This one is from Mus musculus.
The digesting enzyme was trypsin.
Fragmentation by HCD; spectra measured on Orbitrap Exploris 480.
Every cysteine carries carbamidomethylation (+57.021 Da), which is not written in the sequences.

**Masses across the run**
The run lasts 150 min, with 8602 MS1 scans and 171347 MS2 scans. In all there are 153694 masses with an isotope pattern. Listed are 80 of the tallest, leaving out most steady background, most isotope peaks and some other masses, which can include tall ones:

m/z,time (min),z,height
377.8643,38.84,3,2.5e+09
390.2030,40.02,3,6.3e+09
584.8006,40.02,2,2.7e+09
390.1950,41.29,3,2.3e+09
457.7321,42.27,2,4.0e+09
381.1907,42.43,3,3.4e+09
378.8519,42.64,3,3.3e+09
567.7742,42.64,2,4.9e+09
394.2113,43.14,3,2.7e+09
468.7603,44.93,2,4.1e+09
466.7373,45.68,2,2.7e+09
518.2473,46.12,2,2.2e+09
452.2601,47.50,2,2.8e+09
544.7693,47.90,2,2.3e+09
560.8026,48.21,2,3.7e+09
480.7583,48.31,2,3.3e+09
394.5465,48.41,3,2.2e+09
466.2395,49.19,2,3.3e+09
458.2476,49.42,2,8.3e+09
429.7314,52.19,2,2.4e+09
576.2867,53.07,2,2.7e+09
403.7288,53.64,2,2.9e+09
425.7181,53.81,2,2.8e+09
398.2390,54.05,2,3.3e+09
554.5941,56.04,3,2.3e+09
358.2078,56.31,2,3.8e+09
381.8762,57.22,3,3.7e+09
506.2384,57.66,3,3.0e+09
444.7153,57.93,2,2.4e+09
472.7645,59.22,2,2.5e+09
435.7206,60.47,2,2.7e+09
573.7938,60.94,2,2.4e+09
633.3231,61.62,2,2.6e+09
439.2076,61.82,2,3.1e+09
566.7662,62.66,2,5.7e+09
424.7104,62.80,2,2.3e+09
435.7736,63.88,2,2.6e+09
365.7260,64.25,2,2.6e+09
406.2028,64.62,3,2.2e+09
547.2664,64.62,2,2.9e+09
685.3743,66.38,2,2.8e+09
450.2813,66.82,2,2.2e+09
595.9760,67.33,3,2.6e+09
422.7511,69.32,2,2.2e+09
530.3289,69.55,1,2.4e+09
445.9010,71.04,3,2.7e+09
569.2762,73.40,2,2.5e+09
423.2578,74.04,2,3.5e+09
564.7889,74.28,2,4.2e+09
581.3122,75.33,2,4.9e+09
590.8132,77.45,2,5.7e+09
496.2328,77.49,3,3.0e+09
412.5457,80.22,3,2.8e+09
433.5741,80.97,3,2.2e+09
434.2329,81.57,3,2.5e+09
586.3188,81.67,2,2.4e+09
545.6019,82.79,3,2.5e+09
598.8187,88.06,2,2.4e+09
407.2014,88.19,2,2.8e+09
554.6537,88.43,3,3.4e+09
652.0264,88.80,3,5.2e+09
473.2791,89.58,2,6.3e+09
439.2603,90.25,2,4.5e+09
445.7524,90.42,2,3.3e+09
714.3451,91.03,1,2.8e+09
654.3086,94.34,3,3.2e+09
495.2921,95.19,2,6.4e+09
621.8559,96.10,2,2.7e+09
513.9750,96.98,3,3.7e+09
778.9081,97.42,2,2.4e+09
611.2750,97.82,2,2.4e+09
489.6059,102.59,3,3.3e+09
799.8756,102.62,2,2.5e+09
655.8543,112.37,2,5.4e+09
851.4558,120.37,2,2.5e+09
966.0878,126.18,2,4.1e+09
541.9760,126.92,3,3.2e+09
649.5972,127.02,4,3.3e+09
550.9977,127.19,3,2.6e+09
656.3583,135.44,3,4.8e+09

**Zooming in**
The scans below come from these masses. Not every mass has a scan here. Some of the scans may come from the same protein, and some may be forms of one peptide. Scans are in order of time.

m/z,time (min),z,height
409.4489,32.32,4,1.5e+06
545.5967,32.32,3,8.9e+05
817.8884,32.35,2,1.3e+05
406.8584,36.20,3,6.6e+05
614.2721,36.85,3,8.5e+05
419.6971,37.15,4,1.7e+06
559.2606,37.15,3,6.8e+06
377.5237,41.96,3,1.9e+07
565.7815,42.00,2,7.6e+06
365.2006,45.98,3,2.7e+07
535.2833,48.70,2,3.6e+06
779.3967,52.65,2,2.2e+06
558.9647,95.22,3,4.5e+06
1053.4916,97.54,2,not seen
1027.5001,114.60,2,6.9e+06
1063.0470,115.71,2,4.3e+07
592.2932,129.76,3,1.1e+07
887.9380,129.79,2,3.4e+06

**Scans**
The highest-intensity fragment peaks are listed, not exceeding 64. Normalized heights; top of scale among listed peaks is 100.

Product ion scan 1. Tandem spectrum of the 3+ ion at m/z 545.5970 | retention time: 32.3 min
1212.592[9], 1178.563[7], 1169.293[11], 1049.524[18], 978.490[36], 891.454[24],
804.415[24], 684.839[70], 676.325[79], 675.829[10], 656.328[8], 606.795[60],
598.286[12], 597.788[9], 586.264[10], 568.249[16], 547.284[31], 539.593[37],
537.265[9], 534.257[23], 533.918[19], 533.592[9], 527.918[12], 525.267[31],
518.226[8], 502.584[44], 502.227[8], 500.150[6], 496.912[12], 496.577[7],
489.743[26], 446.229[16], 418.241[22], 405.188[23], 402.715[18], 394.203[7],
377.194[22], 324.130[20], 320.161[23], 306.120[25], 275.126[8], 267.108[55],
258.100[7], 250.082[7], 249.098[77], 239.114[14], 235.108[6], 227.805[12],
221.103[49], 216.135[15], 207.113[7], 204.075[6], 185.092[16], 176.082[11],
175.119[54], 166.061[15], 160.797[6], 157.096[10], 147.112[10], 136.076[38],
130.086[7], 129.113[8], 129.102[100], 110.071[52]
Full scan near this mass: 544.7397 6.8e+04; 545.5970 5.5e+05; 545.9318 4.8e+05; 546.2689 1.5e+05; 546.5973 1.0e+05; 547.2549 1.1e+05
Peak assignments: 110.07 imm. H; 129.10 internal-GV-CO; 129.11 imm. R; 136.08 imm. Y; 157.10 internal-GV; 175.12 y1; 207.11 internal-YA-CO; 216.14 internal-SK; 235.11 internal-YA; 239.11 a2; 249.10 b2-H2O; 267.11 b2; 306.12 b3-H2O; 320.16 internal-GVY; 324.13 b3; 394.20 y6-NH3^2+; 402.72 y6^2+; 405.19 b4-H2O; 418.24 y3; 446.23 y7^2+; 489.74 y8^2+; 502.58 y13^3+; 525.27 y9^2+; 539.59 p-H2O^3+; 547.28 y4; 568.25 b5-H2O; 586.26 b5; 597.79 y10-H2O^2+; 598.29 y10-NH3^2+; 606.80 y10^2+; 656.33 y11^2+; 675.83 y12-H2O^2+; 676.33 y5; 684.84 y12^2+; 804.42 y6; 891.45 y7; 978.49 y8; 1049.52 y9; 1212.59 y10
Top hit: EHGVYASSKEEKDR
How sure: 99%

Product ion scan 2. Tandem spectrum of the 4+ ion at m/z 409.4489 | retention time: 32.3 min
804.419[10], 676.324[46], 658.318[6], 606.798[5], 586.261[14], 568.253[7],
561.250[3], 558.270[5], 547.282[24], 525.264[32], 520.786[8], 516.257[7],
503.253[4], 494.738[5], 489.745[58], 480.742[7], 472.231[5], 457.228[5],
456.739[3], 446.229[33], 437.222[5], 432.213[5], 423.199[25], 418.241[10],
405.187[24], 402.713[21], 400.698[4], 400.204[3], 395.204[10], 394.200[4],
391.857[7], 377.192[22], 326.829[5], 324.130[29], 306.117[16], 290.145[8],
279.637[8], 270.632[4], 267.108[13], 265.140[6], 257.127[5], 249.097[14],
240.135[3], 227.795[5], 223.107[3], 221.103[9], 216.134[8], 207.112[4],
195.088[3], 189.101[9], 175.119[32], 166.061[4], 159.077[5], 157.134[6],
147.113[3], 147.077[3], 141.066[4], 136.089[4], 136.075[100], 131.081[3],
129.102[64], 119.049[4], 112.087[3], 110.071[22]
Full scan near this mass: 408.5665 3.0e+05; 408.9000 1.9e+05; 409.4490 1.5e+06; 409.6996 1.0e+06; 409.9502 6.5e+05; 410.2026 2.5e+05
The same neutral mass as scan 1, in a different charge state and at about the same time. Shared peaks include that scan's y4, y5, y6, y6^2+, y7^2+, y8^2+, y9^2+ and y10^2+.
Peak assignments: 110.07 imm. H; 112.09 imm. R-NH3; 131.08 internal-AS-CO; 136.08 imm. Y; 141.07 internal-AS-H2O; 159.08 internal-AS; 175.12 y1; 195.09 internal-HG; 216.13 internal-SK; 249.10 b2-H2O; 265.14 y4-H2O^2+; 267.11 b2; 290.15 y2; 306.12 b3-H2O; 324.13 b3; 326.83 y8^3+; 394.20 y6-NH3^2+; 395.20 a4; 402.71 y6^2+; 418.24 y3; 423.20 b4; 437.22 y7-H2O^2+; 446.23 y7^2+; 480.74 y8-H2O^2+; 489.75 y8^2+; 516.26 y9-H2O^2+; 525.26 y9^2+; 547.28 y4; 558.27 a5; 568.25 b5-H2O; 586.26 b5; 606.80 y10^2+; 658.32 y5-H2O; 676.32 y5; 804.42 y6
Top hit: EHGVYASSKEEKDR
How sure: 99%

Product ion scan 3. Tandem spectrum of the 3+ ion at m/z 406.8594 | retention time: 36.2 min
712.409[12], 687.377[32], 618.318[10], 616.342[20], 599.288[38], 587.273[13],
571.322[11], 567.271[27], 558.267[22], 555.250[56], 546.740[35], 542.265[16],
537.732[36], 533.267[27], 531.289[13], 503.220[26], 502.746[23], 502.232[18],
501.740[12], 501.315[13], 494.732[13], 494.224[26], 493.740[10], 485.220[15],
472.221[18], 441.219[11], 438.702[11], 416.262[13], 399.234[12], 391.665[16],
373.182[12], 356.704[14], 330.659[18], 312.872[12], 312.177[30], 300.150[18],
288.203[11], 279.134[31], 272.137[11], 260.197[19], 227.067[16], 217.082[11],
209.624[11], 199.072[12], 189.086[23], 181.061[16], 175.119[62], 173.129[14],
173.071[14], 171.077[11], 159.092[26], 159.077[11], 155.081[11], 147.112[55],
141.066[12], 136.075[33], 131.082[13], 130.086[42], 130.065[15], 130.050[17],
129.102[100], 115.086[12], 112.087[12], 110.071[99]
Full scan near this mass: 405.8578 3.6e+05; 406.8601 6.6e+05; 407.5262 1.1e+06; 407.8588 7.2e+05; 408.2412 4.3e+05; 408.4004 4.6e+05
Peak assignments: 112.09 imm. R-NH3; 175.12 y1; 288.20 y2; 399.23 y3-NH3; 416.26 y3; 438.70 y7^2+; 472.22 b4; 494.22 y8-H2O^2+; 503.22 y8^2+; 531.29 y4; 618.32 y5
Top hit: GREEESDQIR
How sure: 90%

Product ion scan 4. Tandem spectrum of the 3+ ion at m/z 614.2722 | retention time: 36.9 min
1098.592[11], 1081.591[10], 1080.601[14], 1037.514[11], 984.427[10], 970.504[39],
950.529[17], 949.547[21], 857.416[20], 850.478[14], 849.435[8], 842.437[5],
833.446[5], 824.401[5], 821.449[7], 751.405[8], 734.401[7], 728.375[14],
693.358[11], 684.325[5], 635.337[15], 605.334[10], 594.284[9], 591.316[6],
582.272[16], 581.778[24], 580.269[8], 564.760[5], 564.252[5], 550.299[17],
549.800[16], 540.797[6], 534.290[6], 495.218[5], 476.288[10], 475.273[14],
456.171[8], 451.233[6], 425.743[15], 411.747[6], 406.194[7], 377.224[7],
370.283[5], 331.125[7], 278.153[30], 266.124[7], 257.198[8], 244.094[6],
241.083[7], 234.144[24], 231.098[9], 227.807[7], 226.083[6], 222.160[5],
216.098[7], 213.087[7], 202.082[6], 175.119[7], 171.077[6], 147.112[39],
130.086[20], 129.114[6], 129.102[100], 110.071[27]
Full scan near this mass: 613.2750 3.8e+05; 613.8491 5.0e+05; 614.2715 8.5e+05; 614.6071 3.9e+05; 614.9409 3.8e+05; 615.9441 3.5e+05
Peak assignments: 129.10 y1-H2O; 130.09 y1-NH3; 147.11 y1; 231.10 a2; 234.14 y2; 241.08 b2-H2O; 331.13 internal-SNE; 406.19 y4; 456.17 b4-H2O; 534.29 y5; 635.34 y6; 684.33 y13^2+; 734.40 y7; 849.44 y8; 1037.51 y10
Top hit: EENTSNESTDVTKGDSK
How sure: 99%
Probably mixed in: KKIEHDVVMK [z=2] - 257.20 b2; 278.15 y2; 370.28 b3; 377.22 y3; 476.29 y4; 591.32 y5; 728.38 y6; 850.48 b7; 857.42 y7; 949.55 b8; 970.50 y8; 1098.59 y9

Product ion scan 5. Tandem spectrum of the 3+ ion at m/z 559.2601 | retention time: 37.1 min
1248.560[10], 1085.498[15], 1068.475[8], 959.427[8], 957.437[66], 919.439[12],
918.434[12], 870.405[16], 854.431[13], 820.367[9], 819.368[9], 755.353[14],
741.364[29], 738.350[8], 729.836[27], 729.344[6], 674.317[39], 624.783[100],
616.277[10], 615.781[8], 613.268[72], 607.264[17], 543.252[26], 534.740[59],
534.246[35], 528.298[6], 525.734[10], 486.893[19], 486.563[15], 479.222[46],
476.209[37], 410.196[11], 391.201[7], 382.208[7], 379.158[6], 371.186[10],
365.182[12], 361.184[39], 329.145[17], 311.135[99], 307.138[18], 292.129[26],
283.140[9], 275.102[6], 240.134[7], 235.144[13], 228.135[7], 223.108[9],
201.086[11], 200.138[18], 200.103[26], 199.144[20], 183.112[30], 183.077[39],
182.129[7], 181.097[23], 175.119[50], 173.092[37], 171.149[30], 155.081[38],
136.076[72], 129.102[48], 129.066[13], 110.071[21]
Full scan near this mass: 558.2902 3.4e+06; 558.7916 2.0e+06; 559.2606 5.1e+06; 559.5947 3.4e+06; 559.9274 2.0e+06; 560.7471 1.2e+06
Peak assignments: 110.07 imm. H; 136.08 imm. Y; 173.09 a2; 175.12 y1; 181.10 y3^2+; 183.08 b2-H2O; 200.10 internal-AQ; 200.14 internal-QV-CO; 201.09 b2; 228.14 internal-QV; 292.13 internal-YQ; 307.14 y5^2+; 311.14 b3-H2O; 329.15 b3; 361.18 y3; 371.19 y6^2+; 379.16 internal-YQS; 476.21 y4; 479.22 y8^2+; 534.25 y9-H2O^2+; 534.74 y9-NH3^2+; 543.25 y9^2+; 613.27 y5; 615.78 y10-H2O^2+; 624.78 y10^2+; 674.32 y11^2+; 729.34 y12-H2O^2+; 729.84 y12-NH3^2+; 738.35 y12^2+; 741.36 y6; 870.41 y7; 957.44 y8; 1068.48 y9-NH3; 1085.50 y9; 1248.56 y10
Top hit: EAQVYQSEKHDADR
How sure: 99%

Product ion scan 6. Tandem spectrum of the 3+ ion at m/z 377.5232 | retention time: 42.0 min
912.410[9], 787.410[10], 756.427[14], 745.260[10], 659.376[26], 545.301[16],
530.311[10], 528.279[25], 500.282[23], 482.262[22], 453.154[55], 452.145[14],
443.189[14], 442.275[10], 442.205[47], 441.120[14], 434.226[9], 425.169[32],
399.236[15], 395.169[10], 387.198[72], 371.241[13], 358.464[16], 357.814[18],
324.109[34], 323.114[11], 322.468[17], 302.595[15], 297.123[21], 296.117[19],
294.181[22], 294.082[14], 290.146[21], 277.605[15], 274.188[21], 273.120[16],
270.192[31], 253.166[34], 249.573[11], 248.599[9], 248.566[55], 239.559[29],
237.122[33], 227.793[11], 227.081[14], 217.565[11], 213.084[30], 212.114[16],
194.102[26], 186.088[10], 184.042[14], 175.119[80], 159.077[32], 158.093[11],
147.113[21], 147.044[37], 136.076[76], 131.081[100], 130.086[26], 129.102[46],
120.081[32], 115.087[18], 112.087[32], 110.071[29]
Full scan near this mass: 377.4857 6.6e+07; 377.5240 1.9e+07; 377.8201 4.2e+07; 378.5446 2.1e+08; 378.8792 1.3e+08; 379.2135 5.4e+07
Peak assignments: 110.07 imm. H; 120.08 imm. F; 129.10 y1-H2O; 130.09 y1-NH3; 131.08 a2; 147.11 y1; 159.08 b2; 294.18 y2; 530.31 y4; 787.41 y6
Top hit: SAANEQHVFK
How sure: 99%

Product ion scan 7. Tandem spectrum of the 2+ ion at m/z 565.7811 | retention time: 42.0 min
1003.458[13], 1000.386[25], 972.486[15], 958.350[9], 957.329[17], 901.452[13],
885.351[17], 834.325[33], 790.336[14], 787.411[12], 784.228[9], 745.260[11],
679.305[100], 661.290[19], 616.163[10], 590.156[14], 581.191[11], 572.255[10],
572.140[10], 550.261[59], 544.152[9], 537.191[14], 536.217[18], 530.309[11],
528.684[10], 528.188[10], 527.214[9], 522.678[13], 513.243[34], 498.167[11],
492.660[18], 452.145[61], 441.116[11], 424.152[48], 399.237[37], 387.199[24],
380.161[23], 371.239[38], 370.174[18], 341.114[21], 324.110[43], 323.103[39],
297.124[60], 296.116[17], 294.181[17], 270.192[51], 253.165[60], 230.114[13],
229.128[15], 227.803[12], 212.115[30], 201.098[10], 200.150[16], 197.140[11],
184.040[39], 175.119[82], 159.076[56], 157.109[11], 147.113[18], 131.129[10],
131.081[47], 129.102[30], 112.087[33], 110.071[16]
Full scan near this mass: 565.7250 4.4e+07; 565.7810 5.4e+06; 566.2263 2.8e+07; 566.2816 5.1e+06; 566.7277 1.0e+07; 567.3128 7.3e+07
Same neutral mass as scan 6, at another charge and at about the same time. Shared peaks include that scan's b2, y1, y2, y4 and y6.
Peak assignments: 110.07 imm. H; 129.10 y1-H2O; 131.08 a2; 147.11 y1; 159.08 b2; 230.11 b3; 294.18 y2; 530.31 y4; 787.41 y6; 901.45 y7; 972.49 y8
Top hit: SAANEQHVFK
How sure: 90%

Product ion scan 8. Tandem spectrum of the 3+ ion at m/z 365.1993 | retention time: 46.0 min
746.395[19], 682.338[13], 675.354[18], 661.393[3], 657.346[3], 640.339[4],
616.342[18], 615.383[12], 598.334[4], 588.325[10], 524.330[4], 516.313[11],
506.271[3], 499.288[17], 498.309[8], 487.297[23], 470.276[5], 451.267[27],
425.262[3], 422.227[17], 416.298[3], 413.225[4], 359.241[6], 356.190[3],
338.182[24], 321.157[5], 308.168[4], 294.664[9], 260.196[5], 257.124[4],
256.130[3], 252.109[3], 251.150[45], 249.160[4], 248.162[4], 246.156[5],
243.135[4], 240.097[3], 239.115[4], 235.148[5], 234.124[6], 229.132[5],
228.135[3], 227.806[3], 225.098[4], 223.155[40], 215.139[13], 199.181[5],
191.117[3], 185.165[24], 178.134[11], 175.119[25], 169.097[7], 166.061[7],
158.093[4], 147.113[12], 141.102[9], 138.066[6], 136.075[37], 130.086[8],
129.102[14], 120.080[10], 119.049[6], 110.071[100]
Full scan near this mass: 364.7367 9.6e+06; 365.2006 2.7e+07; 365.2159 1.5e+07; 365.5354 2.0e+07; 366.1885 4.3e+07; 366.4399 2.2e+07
Peak assignments: 110.07 imm. H; 136.08 imm. Y; 141.10 internal-PA-CO; 158.09 y1-NH3; 169.10 internal-PA; 175.12 y1; 223.16 a2; 225.10 internal-SH; 251.15 b2; 256.13 internal-PAS; 294.66 y4^2+; 321.16 y2-NH3; 338.18 y2; 413.23 y7-H2O^2+; 422.23 y7^2+; 451.27 y3; 506.27 b5; 588.33 y4; 657.35 y5-H2O; 675.35 y5; 746.40 y6
Top hit: HLPASHLYR
How sure: 99%

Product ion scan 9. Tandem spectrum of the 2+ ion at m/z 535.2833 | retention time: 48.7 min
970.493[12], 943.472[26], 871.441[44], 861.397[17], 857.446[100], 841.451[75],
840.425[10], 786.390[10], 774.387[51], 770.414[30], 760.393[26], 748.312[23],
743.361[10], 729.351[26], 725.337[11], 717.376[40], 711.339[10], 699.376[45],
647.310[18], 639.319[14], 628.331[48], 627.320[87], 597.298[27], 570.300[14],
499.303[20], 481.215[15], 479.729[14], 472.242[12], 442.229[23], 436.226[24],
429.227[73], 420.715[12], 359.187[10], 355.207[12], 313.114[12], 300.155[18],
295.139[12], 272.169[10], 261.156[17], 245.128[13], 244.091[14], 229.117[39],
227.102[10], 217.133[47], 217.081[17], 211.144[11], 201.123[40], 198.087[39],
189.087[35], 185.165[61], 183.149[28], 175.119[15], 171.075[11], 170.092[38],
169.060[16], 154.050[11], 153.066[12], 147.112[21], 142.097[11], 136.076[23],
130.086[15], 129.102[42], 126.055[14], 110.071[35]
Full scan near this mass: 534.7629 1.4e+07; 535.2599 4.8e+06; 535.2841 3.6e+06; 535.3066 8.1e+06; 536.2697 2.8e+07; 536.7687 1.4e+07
Peak assignments: 175.12 y1; 201.12 a2; 229.12 b2; 272.17 y2; 300.16 b3; 442.23 b5; 499.30 y4; 699.38 y6; 770.41 y7; 841.45 y8; 970.49 y9
Top hit: VEAAAEVQPR
How sure: 99%

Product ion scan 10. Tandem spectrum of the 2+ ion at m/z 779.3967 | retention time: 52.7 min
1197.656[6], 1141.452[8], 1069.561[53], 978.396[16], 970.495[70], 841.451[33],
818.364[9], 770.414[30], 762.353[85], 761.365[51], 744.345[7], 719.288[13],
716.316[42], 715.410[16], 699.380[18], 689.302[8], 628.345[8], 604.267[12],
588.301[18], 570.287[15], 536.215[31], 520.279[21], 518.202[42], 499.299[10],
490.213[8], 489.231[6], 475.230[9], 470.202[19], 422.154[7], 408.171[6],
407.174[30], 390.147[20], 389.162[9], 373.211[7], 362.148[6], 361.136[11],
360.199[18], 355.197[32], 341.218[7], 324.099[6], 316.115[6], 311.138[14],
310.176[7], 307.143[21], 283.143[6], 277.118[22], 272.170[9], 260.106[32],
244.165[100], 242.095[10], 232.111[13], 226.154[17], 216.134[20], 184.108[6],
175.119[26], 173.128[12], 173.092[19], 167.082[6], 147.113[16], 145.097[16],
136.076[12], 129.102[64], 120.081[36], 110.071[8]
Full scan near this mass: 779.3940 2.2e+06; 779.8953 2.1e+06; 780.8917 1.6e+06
Relative to scan 9, the neutral mass is about 488.23 Da heavier. Shared peaks include scan 9's y1, y2, y4, y6, y7, y8 and y9.
Peak assignments: 175.12 y1; 272.17 y2; 361.14 b4; 489.23 b5; 499.30 y4; 570.29 b6-H2O; 588.30 b6; 628.35 y5; 699.38 y6; 770.41 y7; 841.45 y8; 970.50 y9; 1069.56 y10; 1197.66 y11
Top hit: GTDSKVEAAAEVQPR
How sure: 99%

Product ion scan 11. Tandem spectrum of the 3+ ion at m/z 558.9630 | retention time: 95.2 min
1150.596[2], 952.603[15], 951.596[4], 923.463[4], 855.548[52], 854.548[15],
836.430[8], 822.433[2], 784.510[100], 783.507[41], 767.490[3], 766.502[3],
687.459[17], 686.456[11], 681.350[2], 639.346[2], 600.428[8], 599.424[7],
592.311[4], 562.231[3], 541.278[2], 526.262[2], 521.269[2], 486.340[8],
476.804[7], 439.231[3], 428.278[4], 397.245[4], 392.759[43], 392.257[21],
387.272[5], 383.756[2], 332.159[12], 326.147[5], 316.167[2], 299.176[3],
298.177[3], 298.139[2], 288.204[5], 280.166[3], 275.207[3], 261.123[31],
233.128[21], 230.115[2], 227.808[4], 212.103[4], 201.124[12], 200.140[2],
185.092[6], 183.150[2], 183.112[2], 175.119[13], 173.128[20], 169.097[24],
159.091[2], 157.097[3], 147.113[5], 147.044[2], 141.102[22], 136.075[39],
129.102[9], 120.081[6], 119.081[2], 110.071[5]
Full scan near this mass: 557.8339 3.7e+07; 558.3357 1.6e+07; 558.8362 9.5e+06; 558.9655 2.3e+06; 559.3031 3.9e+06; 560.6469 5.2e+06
Peak assignments: 120.08 imm. F; 129.10 y1-H2O; 147.11 y1; 173.13 a2; 183.11 b2-H2O; 201.12 b2; 275.21 y2; 521.27 y4; 592.31 y5; 639.35 b6; 681.35 y12^2+; 822.43 b8-NH3; 836.43 y7; 923.46 y8; 1150.60 y10
Top hit: TVLPNNLSPFAMDKK
How sure: 90%
Probably mixed in: YPAPSLVIVR [z=2] - 175.12 y1; 261.12 b2; 332.16 b3; 387.27 y3; 486.34 y4; 599.42 y5; 686.46 y6; 783.51 y7; 854.55 y8; 951.60 y9

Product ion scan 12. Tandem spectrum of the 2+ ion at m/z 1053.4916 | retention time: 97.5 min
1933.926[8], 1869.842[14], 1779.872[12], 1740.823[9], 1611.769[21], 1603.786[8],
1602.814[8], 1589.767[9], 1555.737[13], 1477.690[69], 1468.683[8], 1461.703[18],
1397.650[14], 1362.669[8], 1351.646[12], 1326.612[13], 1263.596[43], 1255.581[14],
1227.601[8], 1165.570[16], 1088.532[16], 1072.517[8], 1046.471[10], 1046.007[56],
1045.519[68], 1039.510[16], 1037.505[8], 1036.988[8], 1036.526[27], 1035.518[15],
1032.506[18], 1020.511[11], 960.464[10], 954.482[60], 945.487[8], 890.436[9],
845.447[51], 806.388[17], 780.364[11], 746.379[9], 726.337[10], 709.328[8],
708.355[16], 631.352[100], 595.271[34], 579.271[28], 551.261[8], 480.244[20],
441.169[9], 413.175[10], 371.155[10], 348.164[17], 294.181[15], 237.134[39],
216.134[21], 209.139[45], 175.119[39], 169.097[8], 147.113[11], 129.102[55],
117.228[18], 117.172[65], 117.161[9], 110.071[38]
Peak assignments: 110.07 imm. H; 175.12 y1; 209.14 a2; 237.13 b2; 348.16 b3-H2O; 551.26 b5; 579.27 y4; 709.33 b7; 726.34 y5; 780.36 b8; 1039.51 y8; 1255.58 y10; 1326.61 y11; 1397.65 y12; 1468.68 y13; 1555.74 y14; 1740.82 y16; 1869.84 y17
Top hit: HVEGQSAAASEEALFPFCR
How sure: 99%

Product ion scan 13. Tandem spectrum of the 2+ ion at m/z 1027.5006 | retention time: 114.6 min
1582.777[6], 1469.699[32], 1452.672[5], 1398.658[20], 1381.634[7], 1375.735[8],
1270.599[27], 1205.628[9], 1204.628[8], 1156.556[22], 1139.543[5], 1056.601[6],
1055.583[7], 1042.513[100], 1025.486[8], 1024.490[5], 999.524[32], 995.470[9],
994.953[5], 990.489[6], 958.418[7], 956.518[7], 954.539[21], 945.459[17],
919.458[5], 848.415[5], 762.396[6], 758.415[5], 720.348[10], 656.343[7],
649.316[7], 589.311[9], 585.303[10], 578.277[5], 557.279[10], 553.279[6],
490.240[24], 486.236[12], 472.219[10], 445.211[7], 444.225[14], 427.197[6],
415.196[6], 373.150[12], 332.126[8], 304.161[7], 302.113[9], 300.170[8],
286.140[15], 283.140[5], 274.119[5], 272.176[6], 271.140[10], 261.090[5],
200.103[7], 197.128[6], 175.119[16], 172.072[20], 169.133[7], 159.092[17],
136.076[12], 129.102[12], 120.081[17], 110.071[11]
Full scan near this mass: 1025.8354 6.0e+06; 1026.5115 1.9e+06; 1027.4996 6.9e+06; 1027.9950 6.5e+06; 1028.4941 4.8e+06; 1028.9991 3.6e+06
Peak assignments: 159.09 imm. W; 175.12 y1; 200.10 internal-AQ; 272.18 internal-WL-CO; 274.12 internal-DW-CO; 286.14 b3; 300.17 internal-WL; 302.11 internal-DW; 304.16 y2; 373.15 internal-ADW; 415.20 internal-DWL; 444.23 a4; 472.22 b4; 486.24 internal-ADWL; 490.24 y3; 553.28 internal-PPQMV; 585.30 b5; 589.31 y4; 656.34 b6; 720.35 y5; 848.42 y6; 945.46 y7; 1025.49 y8-NH3; 1042.51 y8; 1156.56 y9; 1270.60 y10; 1381.63 y11-NH3; 1398.66 y11; 1452.67 y12-NH3; 1469.70 y12; 1582.78 y13
Top hit: VADWLAQNNPPQMVWER
How sure: 99%

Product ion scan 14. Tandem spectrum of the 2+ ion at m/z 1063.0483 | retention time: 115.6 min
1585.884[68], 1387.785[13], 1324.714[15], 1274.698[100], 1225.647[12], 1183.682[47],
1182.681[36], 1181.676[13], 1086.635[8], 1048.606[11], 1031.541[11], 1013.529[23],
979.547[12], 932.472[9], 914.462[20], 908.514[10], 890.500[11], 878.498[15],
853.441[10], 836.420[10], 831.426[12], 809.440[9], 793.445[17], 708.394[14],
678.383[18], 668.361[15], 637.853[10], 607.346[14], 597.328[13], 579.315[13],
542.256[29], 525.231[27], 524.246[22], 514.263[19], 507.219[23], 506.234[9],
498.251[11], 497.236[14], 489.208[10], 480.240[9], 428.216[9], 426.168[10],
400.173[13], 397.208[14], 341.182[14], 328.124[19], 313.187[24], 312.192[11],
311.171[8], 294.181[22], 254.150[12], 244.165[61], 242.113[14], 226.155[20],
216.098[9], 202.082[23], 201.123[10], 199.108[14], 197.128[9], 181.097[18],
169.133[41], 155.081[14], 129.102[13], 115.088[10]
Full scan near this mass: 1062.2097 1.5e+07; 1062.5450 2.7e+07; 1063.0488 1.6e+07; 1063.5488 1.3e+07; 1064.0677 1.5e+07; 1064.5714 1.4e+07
Peak assignments: -
Top hit: none found

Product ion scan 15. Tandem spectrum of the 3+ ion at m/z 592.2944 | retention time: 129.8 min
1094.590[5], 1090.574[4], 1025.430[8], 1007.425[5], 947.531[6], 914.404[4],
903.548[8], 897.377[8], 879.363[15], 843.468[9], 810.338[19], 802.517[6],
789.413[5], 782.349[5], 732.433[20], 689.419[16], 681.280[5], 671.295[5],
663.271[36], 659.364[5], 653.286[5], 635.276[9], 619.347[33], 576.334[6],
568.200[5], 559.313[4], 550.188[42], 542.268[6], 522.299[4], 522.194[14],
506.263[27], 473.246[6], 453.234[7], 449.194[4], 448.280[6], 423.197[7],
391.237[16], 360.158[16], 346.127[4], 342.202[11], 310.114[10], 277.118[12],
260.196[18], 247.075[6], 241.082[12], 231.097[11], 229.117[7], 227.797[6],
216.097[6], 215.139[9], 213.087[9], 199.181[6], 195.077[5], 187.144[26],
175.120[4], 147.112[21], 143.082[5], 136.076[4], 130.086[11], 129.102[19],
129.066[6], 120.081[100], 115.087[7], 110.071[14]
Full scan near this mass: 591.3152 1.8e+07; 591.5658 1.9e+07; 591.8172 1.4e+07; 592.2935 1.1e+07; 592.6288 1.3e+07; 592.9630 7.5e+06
Peak assignments: 110.07 imm. H; 120.08 imm. F; 129.10 y1-H2O; 130.09 y1-NH3; 147.11 y1; 216.10 internal-SQ; 229.12 internal-LD; 231.10 a2; 241.08 b2-H2O; 247.08 internal-DM; 260.20 y2; 310.11 internal-DGH; 342.20 internal-LLD; 346.13 a3; 360.16 internal-LDM; 391.24 y3; 423.20 internal-DGHL; 449.19 b8-H2O^2+; 473.25 internal-LLDM; 506.26 y4; 550.19 b5-H2O; 568.20 b5; 619.35 y5; 653.29 a6; 663.27 b6-H2O; 681.28 b6; 732.43 y6; 810.34 b7-H2O; 843.47 y7-NH3; 897.38 b8-H2O; 1025.43 b9-H2O; 1094.59 y9
Top hit: EEDGHLFSQLLDMLK
How sure: 99%

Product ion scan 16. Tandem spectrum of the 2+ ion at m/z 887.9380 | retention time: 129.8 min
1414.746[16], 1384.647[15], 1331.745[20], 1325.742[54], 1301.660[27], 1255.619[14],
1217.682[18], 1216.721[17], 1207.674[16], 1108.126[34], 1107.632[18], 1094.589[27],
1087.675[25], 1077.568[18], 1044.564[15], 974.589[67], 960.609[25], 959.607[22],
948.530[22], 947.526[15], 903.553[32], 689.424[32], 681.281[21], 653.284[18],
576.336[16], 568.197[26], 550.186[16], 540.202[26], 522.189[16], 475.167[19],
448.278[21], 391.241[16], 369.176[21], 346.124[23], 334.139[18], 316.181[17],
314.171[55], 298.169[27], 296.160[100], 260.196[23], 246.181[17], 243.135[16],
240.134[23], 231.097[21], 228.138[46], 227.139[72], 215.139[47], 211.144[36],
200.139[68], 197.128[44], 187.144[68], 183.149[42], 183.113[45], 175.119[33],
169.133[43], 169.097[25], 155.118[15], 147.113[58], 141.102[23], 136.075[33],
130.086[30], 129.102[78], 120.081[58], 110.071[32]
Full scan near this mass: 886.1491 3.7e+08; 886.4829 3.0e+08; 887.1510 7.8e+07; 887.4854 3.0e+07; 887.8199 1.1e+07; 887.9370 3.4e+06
Same neutral mass as scan 15, at another charge and at about the same time. The peaks in common include that scan's b5, b6, y1, y2, y3 and y9.
Peak assignments: 110.07 imm. H; 120.08 imm. F; 129.10 y1-H2O; 130.09 y1-NH3; 147.11 y1; 231.10 a2; 260.20 y2; 346.12 a3; 391.24 y3; 540.20 a5; 550.19 b5-H2O; 568.20 b5; 653.28 a6; 681.28 b6; 947.53 y8; 1077.57 y9-NH3; 1094.59 y9; 1207.67 y10; 1384.65 b12
Top hit: EEDGHLFSQLLDMLK
How sure: 90%
Probably mixed in: TLTEDEIATILQSTLK [z=2] - 215.14 b2; 448.28 y4; 576.34 y5; 903.55 y8; 974.59 y9; 1087.68 y10; 1331.75 y12

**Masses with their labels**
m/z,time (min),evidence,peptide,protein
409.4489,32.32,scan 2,EHGVYASSKEEKDR,Dhx38
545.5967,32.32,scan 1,EHGVYASSKEEKDR,Dhx38
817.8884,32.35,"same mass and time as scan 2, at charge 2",EHGVYASSKEEKDR,Dhx38
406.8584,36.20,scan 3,GREEESDQIR,Dhx38
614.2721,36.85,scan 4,EENTSNESTDVTKGDSK,Ep300
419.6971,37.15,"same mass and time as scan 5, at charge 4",EAQVYQSEKHDADR,Cep170
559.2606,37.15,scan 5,EAQVYQSEKHDADR,Cep170
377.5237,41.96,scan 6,SAANEQHVFK,Dhx38
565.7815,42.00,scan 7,SAANEQHVFK,Dhx38
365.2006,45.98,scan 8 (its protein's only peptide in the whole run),HLPASHLYR,Rftn2 (rests on one peptide)
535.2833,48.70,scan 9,VEAAAEVQPR,Cep170
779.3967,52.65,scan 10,GTDSKVEAAAEVQPR,Cep170
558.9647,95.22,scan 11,TVLPNNLSPFAMDKK,Ep300
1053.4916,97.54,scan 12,HVEGQSAAASEEALFPFCR,Cep170
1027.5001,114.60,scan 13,VADWLAQNNPPQMVWER,Cep170
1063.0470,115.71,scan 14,unassigned,-
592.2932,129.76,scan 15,EEDGHLFSQLLDMLK,Aqr
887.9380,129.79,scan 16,EEDGHLFSQLLDMLK,Aqr

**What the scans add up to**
- Scans 1, 2, 3, 6 and 7: 3 peptides of Pre-mRNA-splicing factor ATP-dependent RNA helicase PRP16 (Dhx38, Q80X98). These scans cover residues 31-40, 141-154 and 990-999 of its 1228 residues.
- Scans 4 and 11: 2 peptides of Histone acetyltransferase p300 (Ep300, B2RWS6). These scans cover residues 279-293 and 1529-1545 of its 2412 residues.
- Scans 5, 9, 10, 12 and 13: 5 peptides of Centrosomal protein of 170 kDa (Cep170, Q6A065). These scans cover residues 138-152, 217-235, 332-348 and 676-689 of its 1588 residues.